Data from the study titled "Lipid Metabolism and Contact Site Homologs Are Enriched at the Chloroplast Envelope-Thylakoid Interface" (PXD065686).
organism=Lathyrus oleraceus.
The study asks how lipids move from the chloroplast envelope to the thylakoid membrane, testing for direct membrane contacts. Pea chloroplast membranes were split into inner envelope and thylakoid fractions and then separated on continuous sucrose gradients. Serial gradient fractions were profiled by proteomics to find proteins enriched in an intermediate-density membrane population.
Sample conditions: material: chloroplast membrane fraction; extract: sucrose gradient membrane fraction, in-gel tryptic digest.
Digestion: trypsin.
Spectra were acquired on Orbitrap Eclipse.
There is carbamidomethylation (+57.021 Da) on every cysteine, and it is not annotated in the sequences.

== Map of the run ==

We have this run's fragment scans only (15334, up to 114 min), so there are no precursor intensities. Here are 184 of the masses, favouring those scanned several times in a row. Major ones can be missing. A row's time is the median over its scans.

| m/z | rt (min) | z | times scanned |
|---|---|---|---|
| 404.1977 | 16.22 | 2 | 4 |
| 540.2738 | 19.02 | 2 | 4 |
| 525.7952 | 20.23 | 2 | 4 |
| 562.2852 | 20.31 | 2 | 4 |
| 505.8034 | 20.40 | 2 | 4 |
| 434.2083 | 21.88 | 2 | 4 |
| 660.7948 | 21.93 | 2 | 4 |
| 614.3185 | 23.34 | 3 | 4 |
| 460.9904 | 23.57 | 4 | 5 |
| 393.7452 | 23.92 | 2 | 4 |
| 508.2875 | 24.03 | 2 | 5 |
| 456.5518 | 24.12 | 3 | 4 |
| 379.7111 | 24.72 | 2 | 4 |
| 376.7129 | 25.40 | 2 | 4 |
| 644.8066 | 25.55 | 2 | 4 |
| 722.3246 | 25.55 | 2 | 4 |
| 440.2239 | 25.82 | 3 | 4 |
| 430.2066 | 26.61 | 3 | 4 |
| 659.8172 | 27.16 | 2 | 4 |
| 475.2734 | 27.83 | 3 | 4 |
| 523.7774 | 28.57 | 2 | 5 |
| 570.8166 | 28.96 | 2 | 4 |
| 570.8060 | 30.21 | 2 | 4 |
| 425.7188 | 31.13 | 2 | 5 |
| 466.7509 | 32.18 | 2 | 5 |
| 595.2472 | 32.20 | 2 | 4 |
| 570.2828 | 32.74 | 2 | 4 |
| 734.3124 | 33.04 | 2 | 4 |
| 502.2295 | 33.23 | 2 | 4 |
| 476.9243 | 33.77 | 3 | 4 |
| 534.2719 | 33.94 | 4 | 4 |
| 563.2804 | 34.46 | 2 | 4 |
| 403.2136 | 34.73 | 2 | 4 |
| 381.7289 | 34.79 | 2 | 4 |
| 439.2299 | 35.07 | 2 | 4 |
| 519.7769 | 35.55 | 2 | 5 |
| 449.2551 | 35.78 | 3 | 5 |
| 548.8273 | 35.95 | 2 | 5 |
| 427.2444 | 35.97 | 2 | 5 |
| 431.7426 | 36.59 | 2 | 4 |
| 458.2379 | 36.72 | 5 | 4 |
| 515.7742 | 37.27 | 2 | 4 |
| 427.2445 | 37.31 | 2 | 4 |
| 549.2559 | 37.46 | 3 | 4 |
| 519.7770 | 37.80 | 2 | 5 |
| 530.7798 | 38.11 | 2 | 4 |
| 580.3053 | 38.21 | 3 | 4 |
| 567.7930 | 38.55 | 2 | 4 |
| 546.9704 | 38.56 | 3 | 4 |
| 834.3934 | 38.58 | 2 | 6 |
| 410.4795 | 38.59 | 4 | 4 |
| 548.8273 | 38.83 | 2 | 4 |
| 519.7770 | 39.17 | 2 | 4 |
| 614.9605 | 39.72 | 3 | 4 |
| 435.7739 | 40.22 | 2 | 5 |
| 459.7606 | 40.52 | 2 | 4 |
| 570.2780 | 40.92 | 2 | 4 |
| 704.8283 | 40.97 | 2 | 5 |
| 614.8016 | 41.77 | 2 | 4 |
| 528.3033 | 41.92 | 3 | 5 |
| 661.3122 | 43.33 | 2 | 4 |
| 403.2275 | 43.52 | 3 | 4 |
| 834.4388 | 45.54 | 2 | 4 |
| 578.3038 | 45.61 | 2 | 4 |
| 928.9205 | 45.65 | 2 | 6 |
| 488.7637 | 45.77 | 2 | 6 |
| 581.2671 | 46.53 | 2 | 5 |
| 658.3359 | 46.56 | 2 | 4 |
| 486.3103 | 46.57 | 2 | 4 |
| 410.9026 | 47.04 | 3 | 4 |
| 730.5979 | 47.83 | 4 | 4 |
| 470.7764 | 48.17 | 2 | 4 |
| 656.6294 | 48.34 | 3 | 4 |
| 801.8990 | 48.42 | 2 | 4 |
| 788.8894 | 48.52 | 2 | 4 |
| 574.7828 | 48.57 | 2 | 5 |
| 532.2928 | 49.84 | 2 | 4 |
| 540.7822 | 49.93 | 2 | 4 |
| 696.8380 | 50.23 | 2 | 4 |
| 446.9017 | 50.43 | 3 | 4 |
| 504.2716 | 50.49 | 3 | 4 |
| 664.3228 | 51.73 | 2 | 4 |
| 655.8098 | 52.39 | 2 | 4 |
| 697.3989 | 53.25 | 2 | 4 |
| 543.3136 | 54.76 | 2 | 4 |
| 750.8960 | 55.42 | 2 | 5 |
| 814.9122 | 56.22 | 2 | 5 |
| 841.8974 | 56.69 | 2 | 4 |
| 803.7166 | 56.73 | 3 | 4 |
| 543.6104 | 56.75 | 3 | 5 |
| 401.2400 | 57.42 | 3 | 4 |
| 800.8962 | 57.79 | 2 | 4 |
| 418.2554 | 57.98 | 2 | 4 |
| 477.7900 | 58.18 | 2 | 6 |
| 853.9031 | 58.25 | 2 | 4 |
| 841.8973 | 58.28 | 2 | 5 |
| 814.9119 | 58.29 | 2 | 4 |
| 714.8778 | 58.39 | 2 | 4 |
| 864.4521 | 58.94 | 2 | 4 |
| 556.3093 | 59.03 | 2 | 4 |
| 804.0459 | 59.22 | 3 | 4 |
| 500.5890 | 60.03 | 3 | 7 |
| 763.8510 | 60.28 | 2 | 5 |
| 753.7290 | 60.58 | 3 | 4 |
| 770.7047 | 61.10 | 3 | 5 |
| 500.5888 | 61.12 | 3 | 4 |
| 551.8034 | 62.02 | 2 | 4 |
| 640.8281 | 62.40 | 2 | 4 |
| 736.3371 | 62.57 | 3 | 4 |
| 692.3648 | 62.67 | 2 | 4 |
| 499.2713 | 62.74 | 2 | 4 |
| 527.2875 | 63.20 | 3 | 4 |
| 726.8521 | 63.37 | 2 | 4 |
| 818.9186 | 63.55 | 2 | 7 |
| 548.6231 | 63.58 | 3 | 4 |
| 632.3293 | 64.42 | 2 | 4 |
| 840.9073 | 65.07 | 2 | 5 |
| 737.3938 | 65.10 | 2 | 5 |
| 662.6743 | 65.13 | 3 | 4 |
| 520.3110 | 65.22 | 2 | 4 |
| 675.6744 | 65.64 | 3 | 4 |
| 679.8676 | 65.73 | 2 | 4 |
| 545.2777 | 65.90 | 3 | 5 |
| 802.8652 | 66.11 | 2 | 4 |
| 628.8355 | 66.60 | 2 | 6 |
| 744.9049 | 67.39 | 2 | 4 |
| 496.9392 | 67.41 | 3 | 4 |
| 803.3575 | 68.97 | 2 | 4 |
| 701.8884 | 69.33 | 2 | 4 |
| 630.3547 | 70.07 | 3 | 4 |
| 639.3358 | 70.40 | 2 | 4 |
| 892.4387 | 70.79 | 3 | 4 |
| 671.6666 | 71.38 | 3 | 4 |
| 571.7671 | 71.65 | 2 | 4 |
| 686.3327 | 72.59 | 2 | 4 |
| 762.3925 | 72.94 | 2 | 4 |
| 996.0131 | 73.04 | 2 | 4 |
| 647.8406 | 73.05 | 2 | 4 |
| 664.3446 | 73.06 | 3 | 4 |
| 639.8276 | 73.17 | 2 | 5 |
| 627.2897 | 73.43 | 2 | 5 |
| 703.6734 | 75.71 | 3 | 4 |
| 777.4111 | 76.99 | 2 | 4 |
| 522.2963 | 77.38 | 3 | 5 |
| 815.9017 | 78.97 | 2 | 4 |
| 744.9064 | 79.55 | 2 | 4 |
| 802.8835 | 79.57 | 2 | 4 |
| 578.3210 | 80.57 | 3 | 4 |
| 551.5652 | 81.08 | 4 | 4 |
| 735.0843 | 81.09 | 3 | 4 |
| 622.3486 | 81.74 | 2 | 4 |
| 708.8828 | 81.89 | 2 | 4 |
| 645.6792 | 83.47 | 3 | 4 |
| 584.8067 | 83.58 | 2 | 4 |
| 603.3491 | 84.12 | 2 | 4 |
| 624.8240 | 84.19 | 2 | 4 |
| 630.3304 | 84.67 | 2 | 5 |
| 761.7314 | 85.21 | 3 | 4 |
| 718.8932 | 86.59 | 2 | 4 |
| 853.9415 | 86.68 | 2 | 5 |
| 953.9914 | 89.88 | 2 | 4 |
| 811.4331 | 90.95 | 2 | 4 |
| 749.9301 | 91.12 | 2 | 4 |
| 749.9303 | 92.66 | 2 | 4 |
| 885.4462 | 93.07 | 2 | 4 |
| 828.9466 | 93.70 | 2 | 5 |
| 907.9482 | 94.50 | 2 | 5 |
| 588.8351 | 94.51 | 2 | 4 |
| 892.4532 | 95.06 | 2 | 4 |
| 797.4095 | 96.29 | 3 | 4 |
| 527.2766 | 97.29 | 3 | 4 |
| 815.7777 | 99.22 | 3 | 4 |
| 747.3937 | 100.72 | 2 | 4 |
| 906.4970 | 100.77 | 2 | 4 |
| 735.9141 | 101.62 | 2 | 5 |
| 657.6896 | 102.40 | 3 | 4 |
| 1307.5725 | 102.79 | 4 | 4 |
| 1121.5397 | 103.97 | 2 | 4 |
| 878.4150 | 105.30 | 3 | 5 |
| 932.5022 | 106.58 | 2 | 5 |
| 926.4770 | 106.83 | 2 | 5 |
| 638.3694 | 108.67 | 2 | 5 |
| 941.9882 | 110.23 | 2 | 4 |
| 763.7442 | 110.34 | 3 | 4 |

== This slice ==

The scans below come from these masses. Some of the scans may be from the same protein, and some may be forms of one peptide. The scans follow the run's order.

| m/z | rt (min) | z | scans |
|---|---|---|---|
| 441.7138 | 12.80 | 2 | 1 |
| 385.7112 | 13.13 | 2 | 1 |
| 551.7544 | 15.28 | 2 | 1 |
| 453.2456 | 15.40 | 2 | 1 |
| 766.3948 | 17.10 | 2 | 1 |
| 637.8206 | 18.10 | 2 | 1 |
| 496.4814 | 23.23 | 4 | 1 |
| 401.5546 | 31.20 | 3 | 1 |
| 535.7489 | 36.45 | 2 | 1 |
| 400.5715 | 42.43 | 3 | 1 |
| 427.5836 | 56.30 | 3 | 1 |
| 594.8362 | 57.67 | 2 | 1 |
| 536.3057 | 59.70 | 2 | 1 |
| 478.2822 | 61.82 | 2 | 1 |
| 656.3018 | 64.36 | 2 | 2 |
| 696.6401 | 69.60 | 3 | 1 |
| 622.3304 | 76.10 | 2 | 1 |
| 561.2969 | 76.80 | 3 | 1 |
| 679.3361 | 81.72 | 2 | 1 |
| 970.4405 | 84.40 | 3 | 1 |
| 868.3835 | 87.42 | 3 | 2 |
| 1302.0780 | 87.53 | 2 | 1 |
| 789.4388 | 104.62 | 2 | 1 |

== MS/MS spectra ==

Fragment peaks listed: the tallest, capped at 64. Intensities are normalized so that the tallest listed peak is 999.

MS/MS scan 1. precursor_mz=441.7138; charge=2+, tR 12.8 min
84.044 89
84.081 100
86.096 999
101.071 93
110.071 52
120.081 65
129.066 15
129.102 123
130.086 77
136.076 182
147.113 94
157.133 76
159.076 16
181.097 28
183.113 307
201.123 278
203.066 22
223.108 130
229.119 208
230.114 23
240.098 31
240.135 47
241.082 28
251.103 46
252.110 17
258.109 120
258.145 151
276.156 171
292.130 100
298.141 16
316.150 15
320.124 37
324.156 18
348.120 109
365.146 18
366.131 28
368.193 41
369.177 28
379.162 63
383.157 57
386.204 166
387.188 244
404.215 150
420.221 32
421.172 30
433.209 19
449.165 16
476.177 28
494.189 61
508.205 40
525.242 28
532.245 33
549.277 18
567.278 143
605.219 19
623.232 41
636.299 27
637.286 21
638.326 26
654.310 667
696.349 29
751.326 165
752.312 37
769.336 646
Fragment assignments: 147.113 (y1 +K), 276.156 (y2 +E), 404.215 (y3 +Q), 567.278 (y4 +Y), 654.310 (y5 +S), 769.336 (y6 +D), 229.119 (b2 +LD), 316.150 (b3 +S), 129.102 (y1-H2O), 130.086 (y1-NH3), 258.145 (y2-H2O), 386.204 (y3-H2O), 387.188 (y3-NH3), 636.299 (y5-H2O), 637.286 (y5-NH3), 751.326 (y6-H2O), 752.312 (y6-NH3), 298.141 (b3-H2O), 201.123 (a2), 203.066 (int(DS)), 223.108 (int(SY-CO)), 230.114 (int(QE-CO)), 240.098 (int(QE-H2O)), 251.103 (int(SY)), 258.109 (int(QE)), 292.130 (int(YQ)), 348.120 (int(DSY-H2O)), 366.131 (int(DSY)), 379.162 (int(SYQ)), 421.172 (int(YQE)), 494.189 (int(DSYQ)), 508.205 (int(SYQE)), 84.044 (imm. E-H2O), 84.081 (imm. K-NH3), 86.096 (imm. L/I), 101.071 (imm. Q), 136.076 (imm. Y)
Peptide call: LDSYQEK 99%

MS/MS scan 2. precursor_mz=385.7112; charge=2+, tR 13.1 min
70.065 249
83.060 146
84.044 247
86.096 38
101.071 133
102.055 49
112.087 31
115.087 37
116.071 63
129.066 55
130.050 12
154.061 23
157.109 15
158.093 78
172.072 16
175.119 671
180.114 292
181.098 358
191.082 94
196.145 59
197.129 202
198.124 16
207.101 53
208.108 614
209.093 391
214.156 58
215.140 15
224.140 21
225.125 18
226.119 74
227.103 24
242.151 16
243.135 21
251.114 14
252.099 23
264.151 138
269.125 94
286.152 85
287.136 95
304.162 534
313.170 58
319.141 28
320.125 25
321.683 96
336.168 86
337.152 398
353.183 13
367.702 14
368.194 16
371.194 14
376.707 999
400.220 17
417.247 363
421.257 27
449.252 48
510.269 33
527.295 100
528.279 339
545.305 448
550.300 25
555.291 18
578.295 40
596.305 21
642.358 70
Fragment assignments: 175.119 (y1 +R), 304.162 (y2 +E), 417.247 (y3 +I), 545.305 (y5 +AG), 642.358 (y6 +P), 321.683 (y6++), 226.119 (b2 +QP), 596.305 (b6), 157.109 (y1-H2O), 158.093 (y1-NH3), 286.152 (y2-H2O), 287.136 (y2-NH3), 400.220 (y3-NH3), 527.295 (y5-H2O), 528.279 (y5-NH3), 264.151 (y5-H2O++), 313.170 (y6-NH3++), 208.108 (b2-H2O), 209.093 (b2-NH3), 336.168 (b4-H2O), 337.152 (b4-NH3), 449.252 (b5-H2O), 578.295 (b6-H2O), 101.071 (a1), 198.124 (a2), 376.707 (p-H2O++), 129.066 (int(AG)), 215.140 (int(IE-CO)), 225.125 (int(IE-H2O)), 242.151 (int(AGI)), 243.135 (int(IE)), 371.194 (int(AGIE)), 70.065 (imm. P), 84.044 (imm. E-H2O), 86.096 (imm. L/I), 102.055 (imm. E), 112.087 (imm. R-NH3)
Peptide call: QPAGIER 98%

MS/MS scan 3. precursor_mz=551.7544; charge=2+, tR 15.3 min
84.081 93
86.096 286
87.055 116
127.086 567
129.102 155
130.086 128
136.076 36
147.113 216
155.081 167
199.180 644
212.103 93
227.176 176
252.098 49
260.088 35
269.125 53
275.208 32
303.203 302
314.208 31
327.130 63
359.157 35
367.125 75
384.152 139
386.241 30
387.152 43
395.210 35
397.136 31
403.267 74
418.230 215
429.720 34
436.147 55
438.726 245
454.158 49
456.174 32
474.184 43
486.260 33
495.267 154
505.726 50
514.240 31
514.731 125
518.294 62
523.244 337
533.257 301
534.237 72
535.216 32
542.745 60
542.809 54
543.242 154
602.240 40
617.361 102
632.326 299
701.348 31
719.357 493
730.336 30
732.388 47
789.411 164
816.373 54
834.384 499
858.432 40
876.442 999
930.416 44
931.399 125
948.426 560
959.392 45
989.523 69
Fragment assignments: 147.113 (y1 +K), 303.203 (y3 +GV), 418.230 (y4 +D), 533.257 (y5 +D), 632.326 (y6 +V), 719.357 (y7 +S), 834.384 (y8 +D), 948.426 (y9 +N), 523.244 (y10++ +P), 155.081 (b2 +GP), 269.125 (b3 +N), 384.152 (b4 +D), 129.102 (y1-H2O), 130.086 (y1-NH3), 701.348 (y7-H2O), 816.373 (y8-H2O), 930.416 (y9-H2O), 931.399 (y9-NH3), 514.240 (y10-H2O++), 514.731 (y10-NH3++), 252.098 (b3-NH3), 367.125 (b4-NH3), 454.158 (b5-NH3), 127.086 (a2), 542.745 (p-H2O++), 543.242 (p-NH3++), 212.103 (int(PN)), 327.130 (int(PND)), 387.152 (int(VDDG)), 84.081 (imm. K-NH3), 87.055 (imm. N)
Peptide call: GPNDSVDDGVK 99%

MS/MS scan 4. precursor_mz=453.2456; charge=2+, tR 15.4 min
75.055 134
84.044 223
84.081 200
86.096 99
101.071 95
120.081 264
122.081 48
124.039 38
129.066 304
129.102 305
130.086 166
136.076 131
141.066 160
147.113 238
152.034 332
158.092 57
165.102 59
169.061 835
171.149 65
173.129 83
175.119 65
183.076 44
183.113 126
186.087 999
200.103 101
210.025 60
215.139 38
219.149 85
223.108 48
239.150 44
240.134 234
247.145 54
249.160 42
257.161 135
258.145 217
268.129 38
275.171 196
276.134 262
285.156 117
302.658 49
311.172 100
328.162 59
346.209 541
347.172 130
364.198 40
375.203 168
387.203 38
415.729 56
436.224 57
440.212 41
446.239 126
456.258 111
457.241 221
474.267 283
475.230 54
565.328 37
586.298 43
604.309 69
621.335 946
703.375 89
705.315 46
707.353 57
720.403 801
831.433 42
Fragment assignments: 147.113 (y1 +K), 275.171 (y2 +Q), 346.209 (y3 +A), 474.267 (y4 +Q), 621.335 (y5 +F), 311.172 (y5++), 720.403 (y6 +V), 186.087 (b2 +GQ), 285.156 (b3 +V), 129.102 (y1-H2O), 130.086 (y1-NH3), 258.145 (y2-NH3), 456.258 (y4-H2O), 457.241 (y4-NH3), 604.309 (y5-NH3), 302.658 (y5-NH3++), 703.375 (y6-NH3), 831.433 (y7-NH3), 169.061 (b2-NH3), 268.129 (b3-NH3), 158.092 (a2), 257.161 (a3), 200.103 (int(QA)), 219.149 (int(VF-CO)), 247.145 (int(VF)), 276.134 (int(FQ)), 328.162 (int(QAQ)), 347.172 (int(FQA)), 375.203 (int(QVF)), 446.239 (int(VFQA)), 475.230 (int(FQAQ)), 84.044 (imm. Q-NH3), 84.081 (imm. K-NH3), 101.071 (imm. Q), 120.081 (imm. F)
Peptide call: GQVFQAQK 99%

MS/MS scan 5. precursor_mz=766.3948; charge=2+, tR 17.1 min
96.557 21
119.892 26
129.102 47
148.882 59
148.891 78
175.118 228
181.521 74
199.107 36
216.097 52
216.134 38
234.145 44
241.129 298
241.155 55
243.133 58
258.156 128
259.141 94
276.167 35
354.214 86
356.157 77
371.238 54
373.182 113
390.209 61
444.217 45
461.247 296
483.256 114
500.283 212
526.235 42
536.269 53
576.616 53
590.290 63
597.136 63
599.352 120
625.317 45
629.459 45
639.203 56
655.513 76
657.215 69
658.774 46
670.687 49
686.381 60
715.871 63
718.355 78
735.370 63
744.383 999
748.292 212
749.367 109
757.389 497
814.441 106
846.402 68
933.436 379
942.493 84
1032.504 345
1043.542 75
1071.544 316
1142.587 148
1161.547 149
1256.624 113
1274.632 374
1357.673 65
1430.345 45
Fragment assignments: 175.118 (y1 +R), 276.167 (y2 +T), 390.209 (y3 +N), 461.247 (y4 +A), 590.290 (y5 +E), 718.355 (y6 +Q), 846.402 (y7 +Q), 933.436 (y8 +S), 1032.504 (y9 +V), 1161.547 (y10 +E), 1274.632 (y11 +L), 715.871 (y12++ +R), 258.156 (b2 +TR), 371.238 (b3 +L), 500.283 (b4 +E), 599.352 (b5 +V), 686.381 (b6 +S), 814.441 (b7 +Q), 942.493 (b8 +Q), 1071.544 (b9 +E), 536.269 (b9++), 1142.587 (b10 +A), 1256.624 (b11 +N), 1357.673 (b12 +T), 259.141 (y2-NH3), 373.182 (y3-NH3), 444.217 (y4-NH3), 241.129 (b2-NH3), 354.214 (b3-NH3), 483.256 (b4-NH3), 1043.542 (a9), 757.389 (p-H2O++), 216.097 (int(SQ)), 243.133 (int(LE))
Peptide call: TRLEVSQQEANTR 99%

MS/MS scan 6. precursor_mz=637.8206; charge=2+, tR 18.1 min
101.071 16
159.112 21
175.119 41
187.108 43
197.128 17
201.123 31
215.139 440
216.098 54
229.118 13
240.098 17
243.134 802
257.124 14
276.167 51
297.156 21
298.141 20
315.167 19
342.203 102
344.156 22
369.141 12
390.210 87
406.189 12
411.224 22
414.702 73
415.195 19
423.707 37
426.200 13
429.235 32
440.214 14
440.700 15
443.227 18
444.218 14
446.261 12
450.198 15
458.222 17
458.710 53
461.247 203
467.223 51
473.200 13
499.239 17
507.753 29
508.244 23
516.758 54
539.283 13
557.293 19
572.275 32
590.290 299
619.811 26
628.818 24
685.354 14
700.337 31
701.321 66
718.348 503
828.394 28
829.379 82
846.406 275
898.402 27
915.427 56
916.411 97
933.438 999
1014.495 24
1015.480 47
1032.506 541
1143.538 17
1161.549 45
Against scan 5, the neutral mass is about 257.15 Da lighter. Shared peaks include that scan's y3, y4, y5, y6, y7, y8, y9 and y10. Shifted by that mass: scan 5's b4 to 243.134 (b2 here), b5 to 342.203 (b3 here), b6 to 429.235 (b4 here), b7 to 557.293 (b5 here), b8 to 685.354 (b6 here).
Fragment assignments: 175.119 (y1 +R), 276.167 (y2 +T), 390.210 (y3 +N), 461.247 (y4 +A), 590.290 (y5 +E), 718.348 (y6 +Q), 846.406 (y7 +Q), 423.707 (y7++), 933.438 (y8 +S), 467.223 (y8++), 1032.506 (y9 +V), 516.758 (y9++), 1161.549 (y10 +E), 243.134 (b2 +LE), 342.203 (b3 +V), 429.235 (b4 +S), 557.293 (b5 +Q), 685.354 (b6 +Q), 444.218 (y4-NH3), 572.275 (y5-H2O), 700.337 (y6-H2O), 701.321 (y6-NH3), 828.394 (y7-H2O), 829.379 (y7-NH3), 414.702 (y7-H2O++), 415.195 (y7-NH3++), 915.427 (y8-H2O), 916.411 (y8-NH3), 458.222 (y8-H2O++), 458.710 (y8-NH3++), 1014.495 (y9-H2O), 1015.480 (y9-NH3), 507.753 (y9-H2O++), 508.244 (y9-NH3++), 1143.538 (y10-H2O), 411.224 (b4-H2O), 539.283 (b5-H2O), 215.139 (a2), 628.818 (p-H2O++), 159.112 (int(VS-CO)), 187.108 (int(VS)), 201.123 (int(EV-CO)), 216.098 (int(SQ)), 229.118 (int(EV)), 257.124 (int(QQ)), 297.156 (int(VSQ-H2O)), 315.167 (int(VSQ)), 344.156 (int(SQQ)), 443.227 (int(VSQQ)), 473.200 (int(SQQE)), 101.071 (imm. Q)
Peptide call: LEVSQQEANTR 99%

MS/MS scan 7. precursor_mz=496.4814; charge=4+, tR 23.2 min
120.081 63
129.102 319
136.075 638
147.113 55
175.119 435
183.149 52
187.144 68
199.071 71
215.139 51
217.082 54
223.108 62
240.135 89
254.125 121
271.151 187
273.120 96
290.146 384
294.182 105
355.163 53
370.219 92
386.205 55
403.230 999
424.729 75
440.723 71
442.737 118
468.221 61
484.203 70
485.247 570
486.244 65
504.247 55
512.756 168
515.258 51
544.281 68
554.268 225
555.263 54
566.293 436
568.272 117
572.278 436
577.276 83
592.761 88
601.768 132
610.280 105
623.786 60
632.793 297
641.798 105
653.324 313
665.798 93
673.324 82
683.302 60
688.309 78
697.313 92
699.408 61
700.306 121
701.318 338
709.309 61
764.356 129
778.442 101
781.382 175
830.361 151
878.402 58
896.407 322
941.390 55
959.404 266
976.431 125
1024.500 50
Fragment assignments: 175.119 (y1 +R), 290.146 (y2 +D), 403.230 (y3 +I), 566.293 (y4 +Y), 653.324 (y5 +S), 781.382 (y6 +Q), 896.407 (y7 +D), 1024.500 (y8 +K), 512.756 (y8++), 577.276 (y9++ +E), 641.798 (y10++ +E), 271.151 (b2 +NR), 370.219 (b3 +V), 485.247 (b4 +D), 572.278 (b5 +S), 701.318 (b6 +E), 830.361 (b7 +E), 959.404 (b8 +E), 601.768 (b10++ +KD), 665.798 (b11++ +Q), 709.309 (b12++ +S), 273.120 (y2-NH3), 386.205 (y3-NH3), 764.356 (y6-NH3), 878.402 (y7-H2O), 504.247 (y8-NH3++), 568.272 (y9-H2O++), 632.793 (y10-H2O++), 697.313 (y11-H2O++), 254.125 (b2-NH3), 468.221 (b4-NH3), 554.268 (b5-H2O), 683.302 (b6-H2O), 941.390 (b8-H2O), 592.761 (b10-H2O++), 700.306 (b12-H2O++), 544.281 (a5), 673.324 (a6), 199.071 (int(SE-H2O)), 217.082 (int(SE)), 136.075 (imm. Y)
Peptide call: NRVDSEEEKDQSYIDR 99%

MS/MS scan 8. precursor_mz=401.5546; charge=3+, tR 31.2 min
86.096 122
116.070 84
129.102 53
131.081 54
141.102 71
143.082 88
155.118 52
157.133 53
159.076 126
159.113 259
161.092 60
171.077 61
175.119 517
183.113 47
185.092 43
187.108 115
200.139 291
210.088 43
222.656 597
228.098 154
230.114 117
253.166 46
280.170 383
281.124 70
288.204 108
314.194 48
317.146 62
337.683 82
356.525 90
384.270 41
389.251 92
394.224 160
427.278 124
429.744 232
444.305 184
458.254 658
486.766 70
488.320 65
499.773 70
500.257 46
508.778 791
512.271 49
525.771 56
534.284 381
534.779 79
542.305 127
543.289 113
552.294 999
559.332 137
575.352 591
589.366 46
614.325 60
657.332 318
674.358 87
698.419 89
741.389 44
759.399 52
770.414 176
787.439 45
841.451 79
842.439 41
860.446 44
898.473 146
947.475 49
Fragment assignments: 175.119 (y1 +R), 444.305 (y3 +IR), 222.656 (y3++), 559.332 (y4 +D), 280.170 (y4++), 674.358 (y5 +D), 337.683 (y5++), 787.439 (y6 +L), 394.224 (y6++), 429.744 (y7++ +A), 458.254 (y8++ +G), 508.778 (y9++ +T), 552.294 (y10++ +S), 187.108 (b2 +VS), 314.194 (y2-NH3), 427.278 (y3-NH3), 542.305 (y4-NH3), 657.332 (y5-NH3), 770.414 (y6-NH3), 841.451 (y7-NH3), 898.473 (y8-NH3), 499.773 (y9-H2O++), 543.289 (y10-H2O++), 159.113 (a2), 131.081 (int(TG-CO)), 159.076 (int(TG)), 230.114 (int(TGA)), 317.146 (int(STGA)), 86.096 (imm. L/I)
Peptide call: VSTGALDDIRR 99%

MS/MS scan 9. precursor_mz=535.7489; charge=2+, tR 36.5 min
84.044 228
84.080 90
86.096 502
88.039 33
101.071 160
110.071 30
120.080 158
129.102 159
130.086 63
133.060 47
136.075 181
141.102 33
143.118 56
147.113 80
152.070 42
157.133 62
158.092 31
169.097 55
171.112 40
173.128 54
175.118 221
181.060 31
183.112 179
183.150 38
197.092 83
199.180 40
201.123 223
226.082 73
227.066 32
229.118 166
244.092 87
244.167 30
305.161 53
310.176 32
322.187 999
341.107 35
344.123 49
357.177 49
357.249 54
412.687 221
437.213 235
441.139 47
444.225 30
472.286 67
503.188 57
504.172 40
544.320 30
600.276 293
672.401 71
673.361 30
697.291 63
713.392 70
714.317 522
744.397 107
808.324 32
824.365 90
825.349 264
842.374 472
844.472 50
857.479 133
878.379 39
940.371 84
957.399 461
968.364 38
Fragment assignments: 175.118 (y1 +R), 322.187 (y2 +F), 437.213 (y3 +D), 600.276 (y4 +Y), 714.317 (y5 +N), 842.374 (y6 +Q), 957.399 (y7 +D), 229.118 (b2 +LD), 357.177 (b3 +Q), 158.092 (y1-NH3), 305.161 (y2-NH3), 697.291 (y5-NH3), 824.365 (y6-H2O), 825.349 (y6-NH3), 412.687 (y6-H2O++), 940.371 (y7-NH3), 201.123 (a2), 244.092 (int(DQ)), 84.044 (imm. Q-NH3), 86.096 (imm. L/I), 88.039 (imm. D), 101.071 (imm. Q), 120.080 (imm. F), 136.075 (imm. Y)
Peptide call: LDQNYDFR 99%

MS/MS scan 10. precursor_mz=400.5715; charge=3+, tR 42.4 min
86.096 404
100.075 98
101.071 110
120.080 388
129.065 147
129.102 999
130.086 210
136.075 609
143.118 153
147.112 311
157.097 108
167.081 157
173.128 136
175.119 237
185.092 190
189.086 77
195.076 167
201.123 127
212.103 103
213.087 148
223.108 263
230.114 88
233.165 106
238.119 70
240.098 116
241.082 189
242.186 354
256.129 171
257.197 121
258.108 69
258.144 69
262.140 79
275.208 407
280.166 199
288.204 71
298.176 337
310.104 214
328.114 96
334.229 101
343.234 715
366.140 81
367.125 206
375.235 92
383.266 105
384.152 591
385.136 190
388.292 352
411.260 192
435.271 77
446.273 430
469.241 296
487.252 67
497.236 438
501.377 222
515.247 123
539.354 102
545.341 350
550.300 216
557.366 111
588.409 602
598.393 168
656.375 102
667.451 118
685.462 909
Fragment assignments: 147.112 (y1 +K), 275.208 (y2 +K), 388.292 (y3 +L), 501.377 (y4 +I), 588.409 (y5 +S), 685.462 (y6 +P), 343.234 (y6++), 258.108 (b2 +QE), 515.247 (b5 +SGL), 129.102 (y1-H2O), 130.086 (y1-NH3), 257.197 (y2-H2O), 667.451 (y6-H2O), 334.229 (y6-H2O++), 240.098 (b2-H2O), 241.082 (b2-NH3), 328.114 (b3-NH3), 384.152 (b4-H2O), 385.136 (b4-NH3), 497.236 (b5-H2O), 101.071 (a1), 230.114 (a2), 487.252 (a5), 157.097 (int(PS-CO)), 167.081 (int(PS-H2O)), 173.128 (int(SI-CO)), 185.092 (int(PS)), 201.123 (int(SI)), 242.186 (int(LK)), 258.144 (int(SGL)), 280.166 (int(LPS-H2O)), 298.176 (int(LPS)), 411.260 (int(LPSI)), 539.354 (int(PSILK)), 86.096 (imm. L/I)
Peptide call: QESGLPSILKK 99%

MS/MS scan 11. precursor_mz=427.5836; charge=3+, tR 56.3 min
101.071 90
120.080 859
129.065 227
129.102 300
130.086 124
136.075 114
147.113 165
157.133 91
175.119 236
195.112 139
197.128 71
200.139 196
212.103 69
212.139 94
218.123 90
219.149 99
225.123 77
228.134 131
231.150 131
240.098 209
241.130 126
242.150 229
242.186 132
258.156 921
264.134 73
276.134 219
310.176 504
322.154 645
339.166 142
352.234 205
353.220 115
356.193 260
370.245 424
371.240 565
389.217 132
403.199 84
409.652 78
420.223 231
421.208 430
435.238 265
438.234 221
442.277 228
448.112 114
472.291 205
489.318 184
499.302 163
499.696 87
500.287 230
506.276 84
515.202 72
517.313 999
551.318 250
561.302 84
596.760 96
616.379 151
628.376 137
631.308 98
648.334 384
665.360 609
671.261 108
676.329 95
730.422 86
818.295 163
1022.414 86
Fragment assignments: 147.113 (y1 +K), 310.176 (y2 +Y), 438.234 (y3 +Q), 551.318 (y4 +L), 665.360 (y5 +N), 242.186 (b2 +KL), 370.245 (b3 +Q), 517.313 (b4 +F), 616.379 (b5 +V), 730.422 (b6 +N), 129.102 (y1-H2O), 130.086 (y1-NH3), 420.223 (y3-H2O), 421.208 (y3-NH3), 648.334 (y5-NH3), 352.234 (b3-H2O), 353.220 (b3-NH3), 499.302 (b4-H2O), 500.287 (b4-NH3), 489.318 (a4), 200.139 (int(NL-CO)), 228.134 (int(NL)), 242.150 (int(LQ)), 276.134 (int(QF)), 356.193 (int(NLQ)), 389.217 (int(LQF)), 101.071 (imm. Q), 120.080 (imm. F), 136.075 (imm. Y)
Peptide call: KLQFVNLQYK 99%

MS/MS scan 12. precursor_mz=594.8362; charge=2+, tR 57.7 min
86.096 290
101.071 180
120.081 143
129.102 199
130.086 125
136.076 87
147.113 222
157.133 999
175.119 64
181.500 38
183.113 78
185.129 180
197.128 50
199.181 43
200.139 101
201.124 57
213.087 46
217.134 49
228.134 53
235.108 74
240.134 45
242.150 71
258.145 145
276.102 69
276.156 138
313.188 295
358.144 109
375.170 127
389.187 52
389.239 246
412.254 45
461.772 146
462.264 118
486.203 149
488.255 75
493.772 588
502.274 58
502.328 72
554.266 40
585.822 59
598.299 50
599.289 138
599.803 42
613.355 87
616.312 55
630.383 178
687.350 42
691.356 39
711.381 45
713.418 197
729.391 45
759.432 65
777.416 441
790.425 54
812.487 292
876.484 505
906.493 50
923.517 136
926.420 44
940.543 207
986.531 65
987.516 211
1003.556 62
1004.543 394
Fragment assignments: 147.113 (y1 +K), 276.156 (y2 +E), 389.239 (y3 +L), 502.328 (y4 +I), 630.383 (y5 +Q), 777.416 (y6 +M[Oxidation]), 876.484 (y7 +V), 1004.543 (y8 +Q), 185.129 (b2 +AI), 313.188 (b3 +Q), 412.254 (b4 +V), 687.350 (b6 +M[Oxidation]Q), 129.102 (y1-H2O), 130.086 (y1-NH3), 258.145 (y2-H2O), 613.355 (y5-NH3), 713.418 (y6-CH4SO), 812.487 (y7-CH4SO), 940.543 (y8-CH4SO), 986.531 (y8-H2O), 987.516 (y8-NH3), 493.772 (y8-H2O++), 157.133 (a2), 200.139 (int(QV-CO)), 228.134 (int(QV)), 242.150 (int(IQ)), 276.102 (int(M[Oxidation]Q)), 375.170 (int(QVM[Oxidation])), 389.187 (int(M[Oxidation]QI)), 488.255 (int(IQVM[Oxidation])), 86.096 (imm. L/I), 101.071 (imm. Q)
Peptide call: AIQVM[Oxidation]QILEK 99%

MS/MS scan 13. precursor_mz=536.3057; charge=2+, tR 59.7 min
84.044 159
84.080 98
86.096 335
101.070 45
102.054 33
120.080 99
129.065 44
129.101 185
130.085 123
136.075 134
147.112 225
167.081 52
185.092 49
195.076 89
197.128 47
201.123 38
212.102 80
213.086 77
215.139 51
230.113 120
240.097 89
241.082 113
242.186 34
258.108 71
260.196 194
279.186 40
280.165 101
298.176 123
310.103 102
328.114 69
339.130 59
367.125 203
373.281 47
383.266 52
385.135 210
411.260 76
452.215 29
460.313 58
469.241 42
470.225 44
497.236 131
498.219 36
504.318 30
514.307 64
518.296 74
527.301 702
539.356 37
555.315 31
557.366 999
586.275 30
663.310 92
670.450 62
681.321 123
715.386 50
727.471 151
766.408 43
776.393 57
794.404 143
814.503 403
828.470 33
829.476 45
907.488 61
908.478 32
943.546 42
Against scan 10, the neutral mass is about 128.10 Da lighter. The peaks in common include that scan's b2 and y1. Shifted by that mass, divided by the ion's charge: that scan's y3 to 260.196 (y2 here), y4 to 373.281 (y3 here), y5 to 460.313 (y4 here), y6 to 557.366 (y5 here), y6++ to 279.186 (y5++ here).
Fragment assignments: 147.112 (y1 +K), 260.196 (y2 +L), 373.281 (y3 +I), 460.313 (y4 +S), 557.366 (y5 +P), 279.186 (y5++), 670.450 (y6 +L), 727.471 (y7 +G), 814.503 (y8 +S), 943.546 (y9 +E), 258.108 (b2 +QE), 129.101 (y1-H2O), 130.085 (y1-NH3), 242.186 (y2-H2O), 539.356 (y5-H2O), 240.097 (b2-H2O), 241.082 (b2-NH3), 328.114 (b3-NH3), 385.135 (b4-NH3), 497.236 (b5-H2O), 498.219 (b5-NH3), 681.321 (b7-H2O), 794.404 (b8-H2O), 907.488 (b9-H2O), 908.478 (b9-NH3), 101.070 (a1), 230.113 (a2), 527.301 (p-H2O++), 167.081 (int(PS-H2O)), 185.092 (int(PS)), 201.123 (int(SI)), 280.165 (int(LPS-H2O)), 298.176 (int(LPS)), 411.260 (int(LPSI)), 84.044 (imm. E-H2O), 84.080 (imm. K-NH3), 86.096 (imm. L/I), 102.054 (imm. E)
Peptide call: QESGLPSILK 99%

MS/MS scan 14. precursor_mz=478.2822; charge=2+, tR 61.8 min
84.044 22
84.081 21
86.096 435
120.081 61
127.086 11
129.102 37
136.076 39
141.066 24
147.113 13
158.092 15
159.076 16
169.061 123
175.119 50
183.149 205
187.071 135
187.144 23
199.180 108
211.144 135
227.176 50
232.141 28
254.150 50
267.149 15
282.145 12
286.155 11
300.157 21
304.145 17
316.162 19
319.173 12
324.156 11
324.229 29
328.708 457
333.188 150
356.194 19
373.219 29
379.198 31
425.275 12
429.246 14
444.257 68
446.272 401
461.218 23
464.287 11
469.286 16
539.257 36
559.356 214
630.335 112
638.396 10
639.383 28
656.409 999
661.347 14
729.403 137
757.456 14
Fragment assignments: 175.119 (y1 +R), 232.141 (y2 +G), 446.272 (y4 +TI), 559.356 (y5 +I), 656.409 (y6 +P), 328.708 (y6++), 187.071 (b2 +GE), 300.157 (b3 +I), 158.092 (y1-NH3), 429.246 (y4-NH3), 638.396 (y6-H2O), 639.383 (y6-NH3), 169.061 (b2-H2O), 282.145 (b3-H2O), 379.198 (b4-H2O), 159.076 (a2), 183.149 (int(IP-CO)), 211.144 (int(IP)), 324.229 (int(IPI)), 425.275 (int(IPIT)), 84.044 (imm. E-H2O), 86.096 (imm. L/I)
Peptide call: GEIPITIGR 85%; else GEIPIITGR 10%
The order of two neighbouring residues is in doubt.

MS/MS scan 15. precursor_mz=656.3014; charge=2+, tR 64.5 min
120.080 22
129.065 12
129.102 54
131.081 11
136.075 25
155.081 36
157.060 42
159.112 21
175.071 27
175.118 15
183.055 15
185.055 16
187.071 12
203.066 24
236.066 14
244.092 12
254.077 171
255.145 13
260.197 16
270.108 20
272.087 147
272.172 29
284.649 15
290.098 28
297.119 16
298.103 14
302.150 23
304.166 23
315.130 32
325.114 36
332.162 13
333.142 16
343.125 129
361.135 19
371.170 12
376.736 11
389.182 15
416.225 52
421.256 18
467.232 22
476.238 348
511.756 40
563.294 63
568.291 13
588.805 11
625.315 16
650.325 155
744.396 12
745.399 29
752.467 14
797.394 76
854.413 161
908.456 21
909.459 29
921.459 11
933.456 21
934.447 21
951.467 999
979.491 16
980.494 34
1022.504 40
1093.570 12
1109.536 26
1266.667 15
Fragment assignments: none
Peptide call: unknown
A peptide near this m/z would explain some peaks: HGLIM[Oxidation]GCSVTGVKPASGDSPLQLGPK, 4+, precursor 656.34. Ions: 421.256 (b4), 568.291 (b5), 625.315 (b6), 752.467 (y7), 1266.667 (y13)

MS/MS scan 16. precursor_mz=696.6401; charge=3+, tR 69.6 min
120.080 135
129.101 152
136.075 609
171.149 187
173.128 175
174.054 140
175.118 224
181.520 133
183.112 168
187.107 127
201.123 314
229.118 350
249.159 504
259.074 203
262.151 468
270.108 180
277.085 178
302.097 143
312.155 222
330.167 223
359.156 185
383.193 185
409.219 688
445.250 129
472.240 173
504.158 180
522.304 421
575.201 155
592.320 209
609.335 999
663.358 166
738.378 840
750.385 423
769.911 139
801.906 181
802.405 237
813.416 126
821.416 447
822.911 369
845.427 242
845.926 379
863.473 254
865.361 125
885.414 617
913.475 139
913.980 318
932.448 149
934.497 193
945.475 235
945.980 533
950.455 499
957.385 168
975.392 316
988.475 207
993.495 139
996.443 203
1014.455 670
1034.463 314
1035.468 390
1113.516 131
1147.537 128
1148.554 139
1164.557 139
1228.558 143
Fragment assignments: 175.118 (y1 +R), 262.151 (y2 +S), 409.219 (y3 +F), 522.304 (y4 +L), 609.335 (y5 +S), 738.378 (y6 +E), 885.414 (y7 +M[Oxidation]), 1014.455 (y8 +E), 1113.516 (y9 +V), 1228.558 (y10 +D), 229.118 (b2 +LD), 330.167 (b3 +T), 472.240 (b5 +AA), 975.392 (b10), 821.416 (y7-CH4SO), 950.455 (y8-CH4SO), 996.443 (y8-H2O), 1164.557 (y10-CH4SO), 312.155 (b3-H2O), 383.193 (b4-H2O), 957.385 (b10-H2O), 201.123 (a2), 259.074 (int(EM[Oxidation]-H2O)), 277.085 (int(EM[Oxidation])), 302.097 (int(DGE)), 359.156 (int(DTAA)), 120.080 (imm. F)
Peptide call: LDTAASDGEDVEM[Oxidation]ESLFSR 99%
Further peaks fit a co-eluting peptide: VSDRDM[Oxidation]DM[Oxidation]LELSAFGNVR, 3+, precursor 696.32. Ions: 187.107 (b2), 445.250 (y4), 592.320 (y5), 663.358 (y6), 750.385 (y7), 863.473 (y8)

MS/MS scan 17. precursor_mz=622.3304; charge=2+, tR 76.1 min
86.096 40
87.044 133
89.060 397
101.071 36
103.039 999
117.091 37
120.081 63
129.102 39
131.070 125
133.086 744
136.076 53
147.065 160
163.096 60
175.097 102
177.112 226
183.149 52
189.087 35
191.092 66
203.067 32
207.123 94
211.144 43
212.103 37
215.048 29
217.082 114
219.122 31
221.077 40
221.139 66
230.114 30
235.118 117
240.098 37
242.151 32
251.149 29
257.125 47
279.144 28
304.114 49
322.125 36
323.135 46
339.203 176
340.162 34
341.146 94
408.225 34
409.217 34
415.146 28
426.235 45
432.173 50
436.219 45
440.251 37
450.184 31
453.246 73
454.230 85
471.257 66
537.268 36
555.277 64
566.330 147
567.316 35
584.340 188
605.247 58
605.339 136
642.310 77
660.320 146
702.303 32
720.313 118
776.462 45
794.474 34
Fragment assignments: 221.077 (y2 +DS), 322.125 (y3 +T), 450.184 (y4 +Q), 660.320 (y6 +PL), 257.125 (b2 +QQ), 471.257 (b4 +TL), 584.340 (b5 +L), 794.474 (b7 +PL), 203.067 (y2-H2O), 304.114 (y3-H2O), 432.173 (y4-H2O), 642.310 (y6-H2O), 240.098 (b2-NH3), 340.162 (b3-H2O), 341.146 (b3-NH3), 453.246 (b4-H2O), 454.230 (b4-NH3), 566.330 (b5-H2O), 567.316 (b5-NH3), 776.462 (b7-H2O), 101.071 (a1), 339.203 (int(PLQ)), 440.251 (int(PLQT)), 555.277 (int(PLQTD)), 86.096 (imm. L/I)
Peptide call: QQTLLPLQTDS 99%

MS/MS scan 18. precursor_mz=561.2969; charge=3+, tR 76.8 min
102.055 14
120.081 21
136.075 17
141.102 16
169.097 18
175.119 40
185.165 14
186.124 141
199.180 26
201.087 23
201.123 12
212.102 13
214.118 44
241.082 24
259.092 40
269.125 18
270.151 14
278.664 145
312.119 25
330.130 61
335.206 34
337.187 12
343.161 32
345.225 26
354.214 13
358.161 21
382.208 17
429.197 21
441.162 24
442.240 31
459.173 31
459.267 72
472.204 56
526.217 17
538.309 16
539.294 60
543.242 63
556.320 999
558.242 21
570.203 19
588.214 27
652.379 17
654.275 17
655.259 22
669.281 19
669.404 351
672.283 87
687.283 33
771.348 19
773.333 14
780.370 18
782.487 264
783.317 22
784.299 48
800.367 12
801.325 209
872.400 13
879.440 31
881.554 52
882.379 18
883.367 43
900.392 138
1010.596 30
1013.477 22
Fragment assignments: 175.119 (y1 +R), 345.225 (y3 +GI), 459.267 (y4 +N), 556.320 (y5 +P), 278.664 (y5++), 669.404 (y6 +L), 335.206 (y6++), 782.487 (y7 +I), 881.554 (y8 +V), 1010.596 (y9 +E), 214.118 (b2 +NV), 343.161 (b3 +E), 472.204 (b4 +E), 543.242 (b5 +A), 672.283 (b6 +E), 801.325 (b7 +E), 900.392 (b8 +V), 1013.477 (b9 +I), 442.240 (y4-NH3), 539.294 (y5-NH3), 270.151 (y5-NH3++), 652.379 (y6-NH3), 526.217 (b5-NH3), 654.275 (b6-H2O), 655.259 (b6-NH3), 783.317 (b7-H2O), 784.299 (b7-NH3), 882.379 (b8-H2O), 883.367 (b8-NH3), 186.124 (a2), 773.333 (a7), 872.400 (a8), 201.087 (int(EA)), 212.102 (int(PN)), 241.082 (int(EE-H2O)), 259.092 (int(EE)), 269.125 (int(PNG)), 312.119 (int(EEA-H2O)), 330.130 (int(EEA)), 358.161 (int(VEE)), 382.208 (int(LPNG)), 429.197 (int(VEEA)), 459.173 (int(EEAE)), 102.055 (imm. E)
Peptide call: NVEEAEEVILPNGIR 99%

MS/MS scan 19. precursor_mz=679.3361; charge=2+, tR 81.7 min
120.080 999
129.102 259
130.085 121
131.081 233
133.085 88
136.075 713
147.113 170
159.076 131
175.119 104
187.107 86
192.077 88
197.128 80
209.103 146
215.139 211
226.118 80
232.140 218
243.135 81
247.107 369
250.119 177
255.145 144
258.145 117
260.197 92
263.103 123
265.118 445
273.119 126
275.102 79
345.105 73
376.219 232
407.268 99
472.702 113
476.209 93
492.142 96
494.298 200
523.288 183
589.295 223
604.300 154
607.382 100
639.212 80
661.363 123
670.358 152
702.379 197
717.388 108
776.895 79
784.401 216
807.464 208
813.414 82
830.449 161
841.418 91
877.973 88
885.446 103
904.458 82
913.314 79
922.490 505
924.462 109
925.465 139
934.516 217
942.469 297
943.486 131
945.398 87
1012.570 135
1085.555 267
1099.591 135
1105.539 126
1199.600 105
Fragment assignments: 147.113 (y1 +K), 260.197 (y2 +L), 407.268 (y3 +F), 494.298 (y4 +S), 607.382 (y5 +L), 807.464 (y7 +EA), 922.490 (y8 +D), 1085.555 (y9 +Y), 1199.600 (y10 +N), 159.076 (b2 +SA), 273.119 (b3 +N), 129.102 (y1-H2O), 130.085 (y1-NH3), 131.081 (a2), 120.080 (imm. F), 136.075 (imm. Y)
Peptide call: SANYDEALSFLK 99%

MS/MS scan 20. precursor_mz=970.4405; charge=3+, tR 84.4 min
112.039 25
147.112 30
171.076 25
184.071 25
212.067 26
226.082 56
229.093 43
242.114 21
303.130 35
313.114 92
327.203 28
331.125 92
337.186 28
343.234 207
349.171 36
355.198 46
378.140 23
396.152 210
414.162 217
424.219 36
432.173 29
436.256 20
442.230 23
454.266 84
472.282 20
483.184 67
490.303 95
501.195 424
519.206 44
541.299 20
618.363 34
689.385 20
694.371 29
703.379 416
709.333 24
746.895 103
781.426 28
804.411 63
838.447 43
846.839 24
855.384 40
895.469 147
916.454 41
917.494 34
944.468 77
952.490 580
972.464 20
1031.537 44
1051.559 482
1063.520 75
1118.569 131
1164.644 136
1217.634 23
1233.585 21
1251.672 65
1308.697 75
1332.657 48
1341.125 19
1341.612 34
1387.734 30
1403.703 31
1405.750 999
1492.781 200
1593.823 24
Fragment assignments: 147.112 (y1 +K), 349.171 (y3 +SD), 689.385 (y6 +NLL), 804.411 (y7 +D), 917.494 (y8 +I), 1031.537 (y9 +N), 1118.569 (y10 +S), 1217.634 (y11 +V), 1332.657 (y12 +D), 1403.703 (y13 +A), 1341.125 (y25++), 229.093 (b2 +NN), 846.839 (b16++), 212.067 (b2-NH3)
Peptide call: NNSENSSYSHADSLADVSNIDNLLSDK 90%

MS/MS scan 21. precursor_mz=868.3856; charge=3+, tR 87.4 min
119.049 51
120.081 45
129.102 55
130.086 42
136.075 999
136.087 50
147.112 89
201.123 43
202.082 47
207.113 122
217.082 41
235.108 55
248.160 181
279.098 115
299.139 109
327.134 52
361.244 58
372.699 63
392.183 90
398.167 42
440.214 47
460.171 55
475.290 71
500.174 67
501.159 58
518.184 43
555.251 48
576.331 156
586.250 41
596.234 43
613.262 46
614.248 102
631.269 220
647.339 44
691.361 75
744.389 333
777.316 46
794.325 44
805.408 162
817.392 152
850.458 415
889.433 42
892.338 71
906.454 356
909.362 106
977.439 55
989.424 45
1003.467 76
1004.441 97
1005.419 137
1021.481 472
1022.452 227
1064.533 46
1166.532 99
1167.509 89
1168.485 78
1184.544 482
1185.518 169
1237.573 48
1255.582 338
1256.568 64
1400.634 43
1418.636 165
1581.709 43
Fragment assignments: 147.112 (y1 +K), 248.160 (y2 +T), 361.244 (y3 +I), 475.290 (y4 +N), 576.331 (y5 +T), 691.361 (y6 +D), 805.408 (y7 +N), 906.454 (y8 +T), 1021.481 (y9 +D), 1184.544 (y10 +Y), 1255.582 (y11 +A), 1418.636 (y12 +Y), 1581.709 (y13 +Y), 518.184 (b5), 631.269 (b6 +I), 794.325 (b7 +Y), 909.362 (b8 +D), 1022.452 (b9 +I), 1185.518 (b10 +Y), 129.102 (y1-H2O), 130.086 (y1-NH3), 889.433 (y8-NH3), 1003.467 (y9-H2O), 1166.532 (y10-H2O), 1237.573 (y11-H2O), 1400.634 (y12-H2O), 500.174 (b5-H2O), 501.159 (b5-NH3), 613.262 (b6-H2O), 614.248 (b6-NH3), 777.316 (b7-NH3), 892.338 (b8-NH3), 1004.441 (b9-H2O), 1005.419 (b9-NH3), 1167.509 (b10-H2O), 1168.485 (b10-NH3), 202.082 (int(SN)), 207.113 (int(YA-CO)), 217.082 (int(DT)), 235.108 (int(YA)), 279.098 (int(YD)), 299.139 (int(YY-CO)), 327.134 (int(YY)), 392.183 (int(IYD)), 136.075 (imm. Y)
Peptide call: DSNSNIYDIYYAYDTNDTNITK 99%

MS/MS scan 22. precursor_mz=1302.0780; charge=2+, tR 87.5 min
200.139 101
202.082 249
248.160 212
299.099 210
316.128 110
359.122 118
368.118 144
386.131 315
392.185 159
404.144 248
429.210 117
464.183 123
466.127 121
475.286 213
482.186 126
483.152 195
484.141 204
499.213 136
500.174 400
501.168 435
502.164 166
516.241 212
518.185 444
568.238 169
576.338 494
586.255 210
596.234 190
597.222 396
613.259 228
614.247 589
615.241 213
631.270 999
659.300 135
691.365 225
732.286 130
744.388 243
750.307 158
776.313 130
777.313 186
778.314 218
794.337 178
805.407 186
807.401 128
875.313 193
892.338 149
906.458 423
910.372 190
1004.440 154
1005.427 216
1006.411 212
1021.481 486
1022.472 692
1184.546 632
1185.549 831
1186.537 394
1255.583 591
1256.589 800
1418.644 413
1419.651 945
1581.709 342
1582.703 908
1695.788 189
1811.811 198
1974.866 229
Same neutral mass as scan 21, in a different charge state and at about the same time. Shared peaks include scan 21's y6, y7, y8, y9, y10, y11, y12 and y13.
Fragment assignments: 248.160 (y2 +TK), 475.286 (y4 +NI), 576.338 (y5 +T), 691.365 (y6 +D), 805.407 (y7 +N), 906.458 (y8 +T), 1021.481 (y9 +D), 1184.546 (y10 +Y), 1255.583 (y11 +A), 1418.644 (y12 +Y), 1581.709 (y13 +Y), 404.144 (b4), 518.185 (b5 +N), 631.270 (b6 +I), 794.337 (b7 +Y), 299.099 (b3-H2O), 386.131 (b4-H2O), 500.174 (b5-H2O), 613.259 (b6-H2O), 614.247 (b6-NH3), 776.313 (b7-H2O), 777.313 (b7-NH3), 892.338 (b8-NH3), 1004.440 (b9-H2O), 1005.427 (b9-NH3), 202.082 (int(SN)), 316.128 (int(NSN)), 392.185 (int(IYD)), 429.210 (int(NSNI)), 1185.549 (y10 isotope), 1256.589 (y11 isotope)
Peptide call: DSNSNIYDIYYAYDTNDTNITK 99%

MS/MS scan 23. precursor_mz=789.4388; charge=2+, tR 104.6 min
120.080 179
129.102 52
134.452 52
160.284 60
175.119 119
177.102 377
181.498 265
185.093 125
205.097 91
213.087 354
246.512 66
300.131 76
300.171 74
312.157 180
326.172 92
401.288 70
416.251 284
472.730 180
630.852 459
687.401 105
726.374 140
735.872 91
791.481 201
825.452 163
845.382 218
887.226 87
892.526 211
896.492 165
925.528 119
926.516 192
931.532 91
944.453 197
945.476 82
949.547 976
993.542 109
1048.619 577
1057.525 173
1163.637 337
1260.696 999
Fragment assignments: 175.119 (y1 +R), 401.288 (y3 +LL), 791.481 (y6 +YNI), 892.526 (y7 +T), 949.547 (y8 +G), 1048.619 (y9 +V), 1163.637 (y10 +D), 1260.696 (y11 +P), 630.852 (y11++), 687.401 (y12++ +L), 205.097 (b2 +GF), 931.532 (y8-H2O), 300.171 (b3-H2O), 177.102 (a2), 185.093 (int(PD-CO)), 213.087 (int(PD)), 312.157 (int(PDV)), 326.172 (int(LPD)), 120.080 (imm. F)
Peptide call: GFLPDVGTYNILLR 99%
Further peaks fit a co-eluting peptide: RSEM[Oxidation]PLDVLINNAAVYFPTAK, 3+, precursor 789.08. Ions: 416.251 (y4), 825.452 (y7), 845.382 (b7), 896.492 (y8), 944.453 (b8)

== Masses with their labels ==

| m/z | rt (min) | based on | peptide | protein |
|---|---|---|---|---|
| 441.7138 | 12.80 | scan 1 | LDSYQEK | accD |
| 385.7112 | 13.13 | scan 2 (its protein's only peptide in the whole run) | QPAGIER | Uncharacterized protein (A0A9D5BEU9) (rests on one peptide) |
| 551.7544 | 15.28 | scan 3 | GPNDSVDDGVK | Protein LUTEIN DEFICIENT 5, chloroplastic (A0A9D4XWY2) |
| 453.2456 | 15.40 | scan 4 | GQVFQAQK | Protein LUTEIN DEFICIENT 5, chloroplastic (A0A9D4XWY2) |
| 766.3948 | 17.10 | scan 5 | TRLEVSQQEANTR | peptidylprolyl isomerase (A0A9D4ZTX9) |
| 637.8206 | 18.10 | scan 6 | LEVSQQEANTR | peptidylprolyl isomerase (A0A9D4ZTX9) |
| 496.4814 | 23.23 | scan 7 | NRVDSEEEKDQSYIDR | accD |
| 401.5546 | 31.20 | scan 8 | VSTGALDDIRR | ATP-dependent zinc metalloprotease FTSH 7 (A0A9D5BFK3) |
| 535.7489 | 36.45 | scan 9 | LDQNYDFR | Uncharacterized protein (A0A9D4WB09) |
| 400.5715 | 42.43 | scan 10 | QESGLPSILKK | Protein LUTEIN DEFICIENT 5, chloroplastic (A0A9D4XWY2) |
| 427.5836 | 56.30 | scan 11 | KLQFVNLQYK | Large ribosomal subunit protein bL28c (A0A9D4W7A5) |
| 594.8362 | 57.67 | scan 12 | AIQVM[Oxidation]QILEK | a variant or close relative of Uncharacterized protein (A0A9D4WB09) |
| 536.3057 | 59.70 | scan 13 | QESGLPSILK | Protein LUTEIN DEFICIENT 5, chloroplastic (A0A9D4XWY2) |
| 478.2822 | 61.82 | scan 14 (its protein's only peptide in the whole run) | GEIPITIGR | non-specific serine/threonine protein kinase (A0A9D4VLI0) (rests on one peptide) |
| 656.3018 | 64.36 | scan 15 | unlabelled | - |
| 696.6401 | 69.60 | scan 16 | LDTAASDGEDVEM[Oxidation]ESLFSR | Protein LUTEIN DEFICIENT 5, chloroplastic (A0A9D4XWY2) |
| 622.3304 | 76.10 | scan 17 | QQTLLPLQTDS | ATP-dependent zinc metalloprotease FTSH 7 (A0A9D5BFK3) |
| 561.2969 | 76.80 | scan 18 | NVEEAEEVILPNGIR | peptidylprolyl isomerase (A0A9D4ZTX9) |
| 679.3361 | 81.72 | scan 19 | SANYDEALSFLK | a variant or close relative of Uncharacterized protein (A0A9D4WB09) |
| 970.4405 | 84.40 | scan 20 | NNSENSSYSHADSLADVSNIDNLLSDK | accD |
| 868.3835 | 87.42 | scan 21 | DSNSNIYDIYYAYDTNDTNITK | accD |
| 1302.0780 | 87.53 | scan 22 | DSNSNIYDIYYAYDTNDTNITK | accD |
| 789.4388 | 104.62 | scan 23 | GFLPDVGTYNILLR | a variant or close relative of Uncharacterized protein (A0A9D4WB09) |

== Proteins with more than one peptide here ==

- Scans 1, 7, 20, 21 and 22: 4 peptides of Acetyl-coenzyme A carboxylase carboxyl transferase subunit beta, chloroplastic (accD, P18823). These scans cover residues 21-47, 53-74, 342-348 and 385-400 of its 590 residues.
- Scans 3, 4, 10, 13 and 16: 5 peptides of Protein LUTEIN DEFICIENT 5, chloroplastic (KIW84_033458, A0A9D4XWY2). These scans cover residues 68-78, 105-115, 255-273 and 625-632 of its 633 residues.
- Scans 5, 6 and 18: 3 peptides of peptidylprolyl isomerase (KIW84_070097, A0A9D4ZTX9). These scans cover residues 112-139 of its 256 residues.
- Scans 8 and 17: 2 peptides of ATP-dependent zinc metalloprotease FTSH 7 (KIW84_011674, A0A9D5BFK3). These scans cover residues 665-675 and 791-801 of its 801 residues.
- Scans 9, 12, 19 and 23: 4 peptides of Uncharacterized protein (KIW84_063868, A0A9D4WB09) or of its close relatives.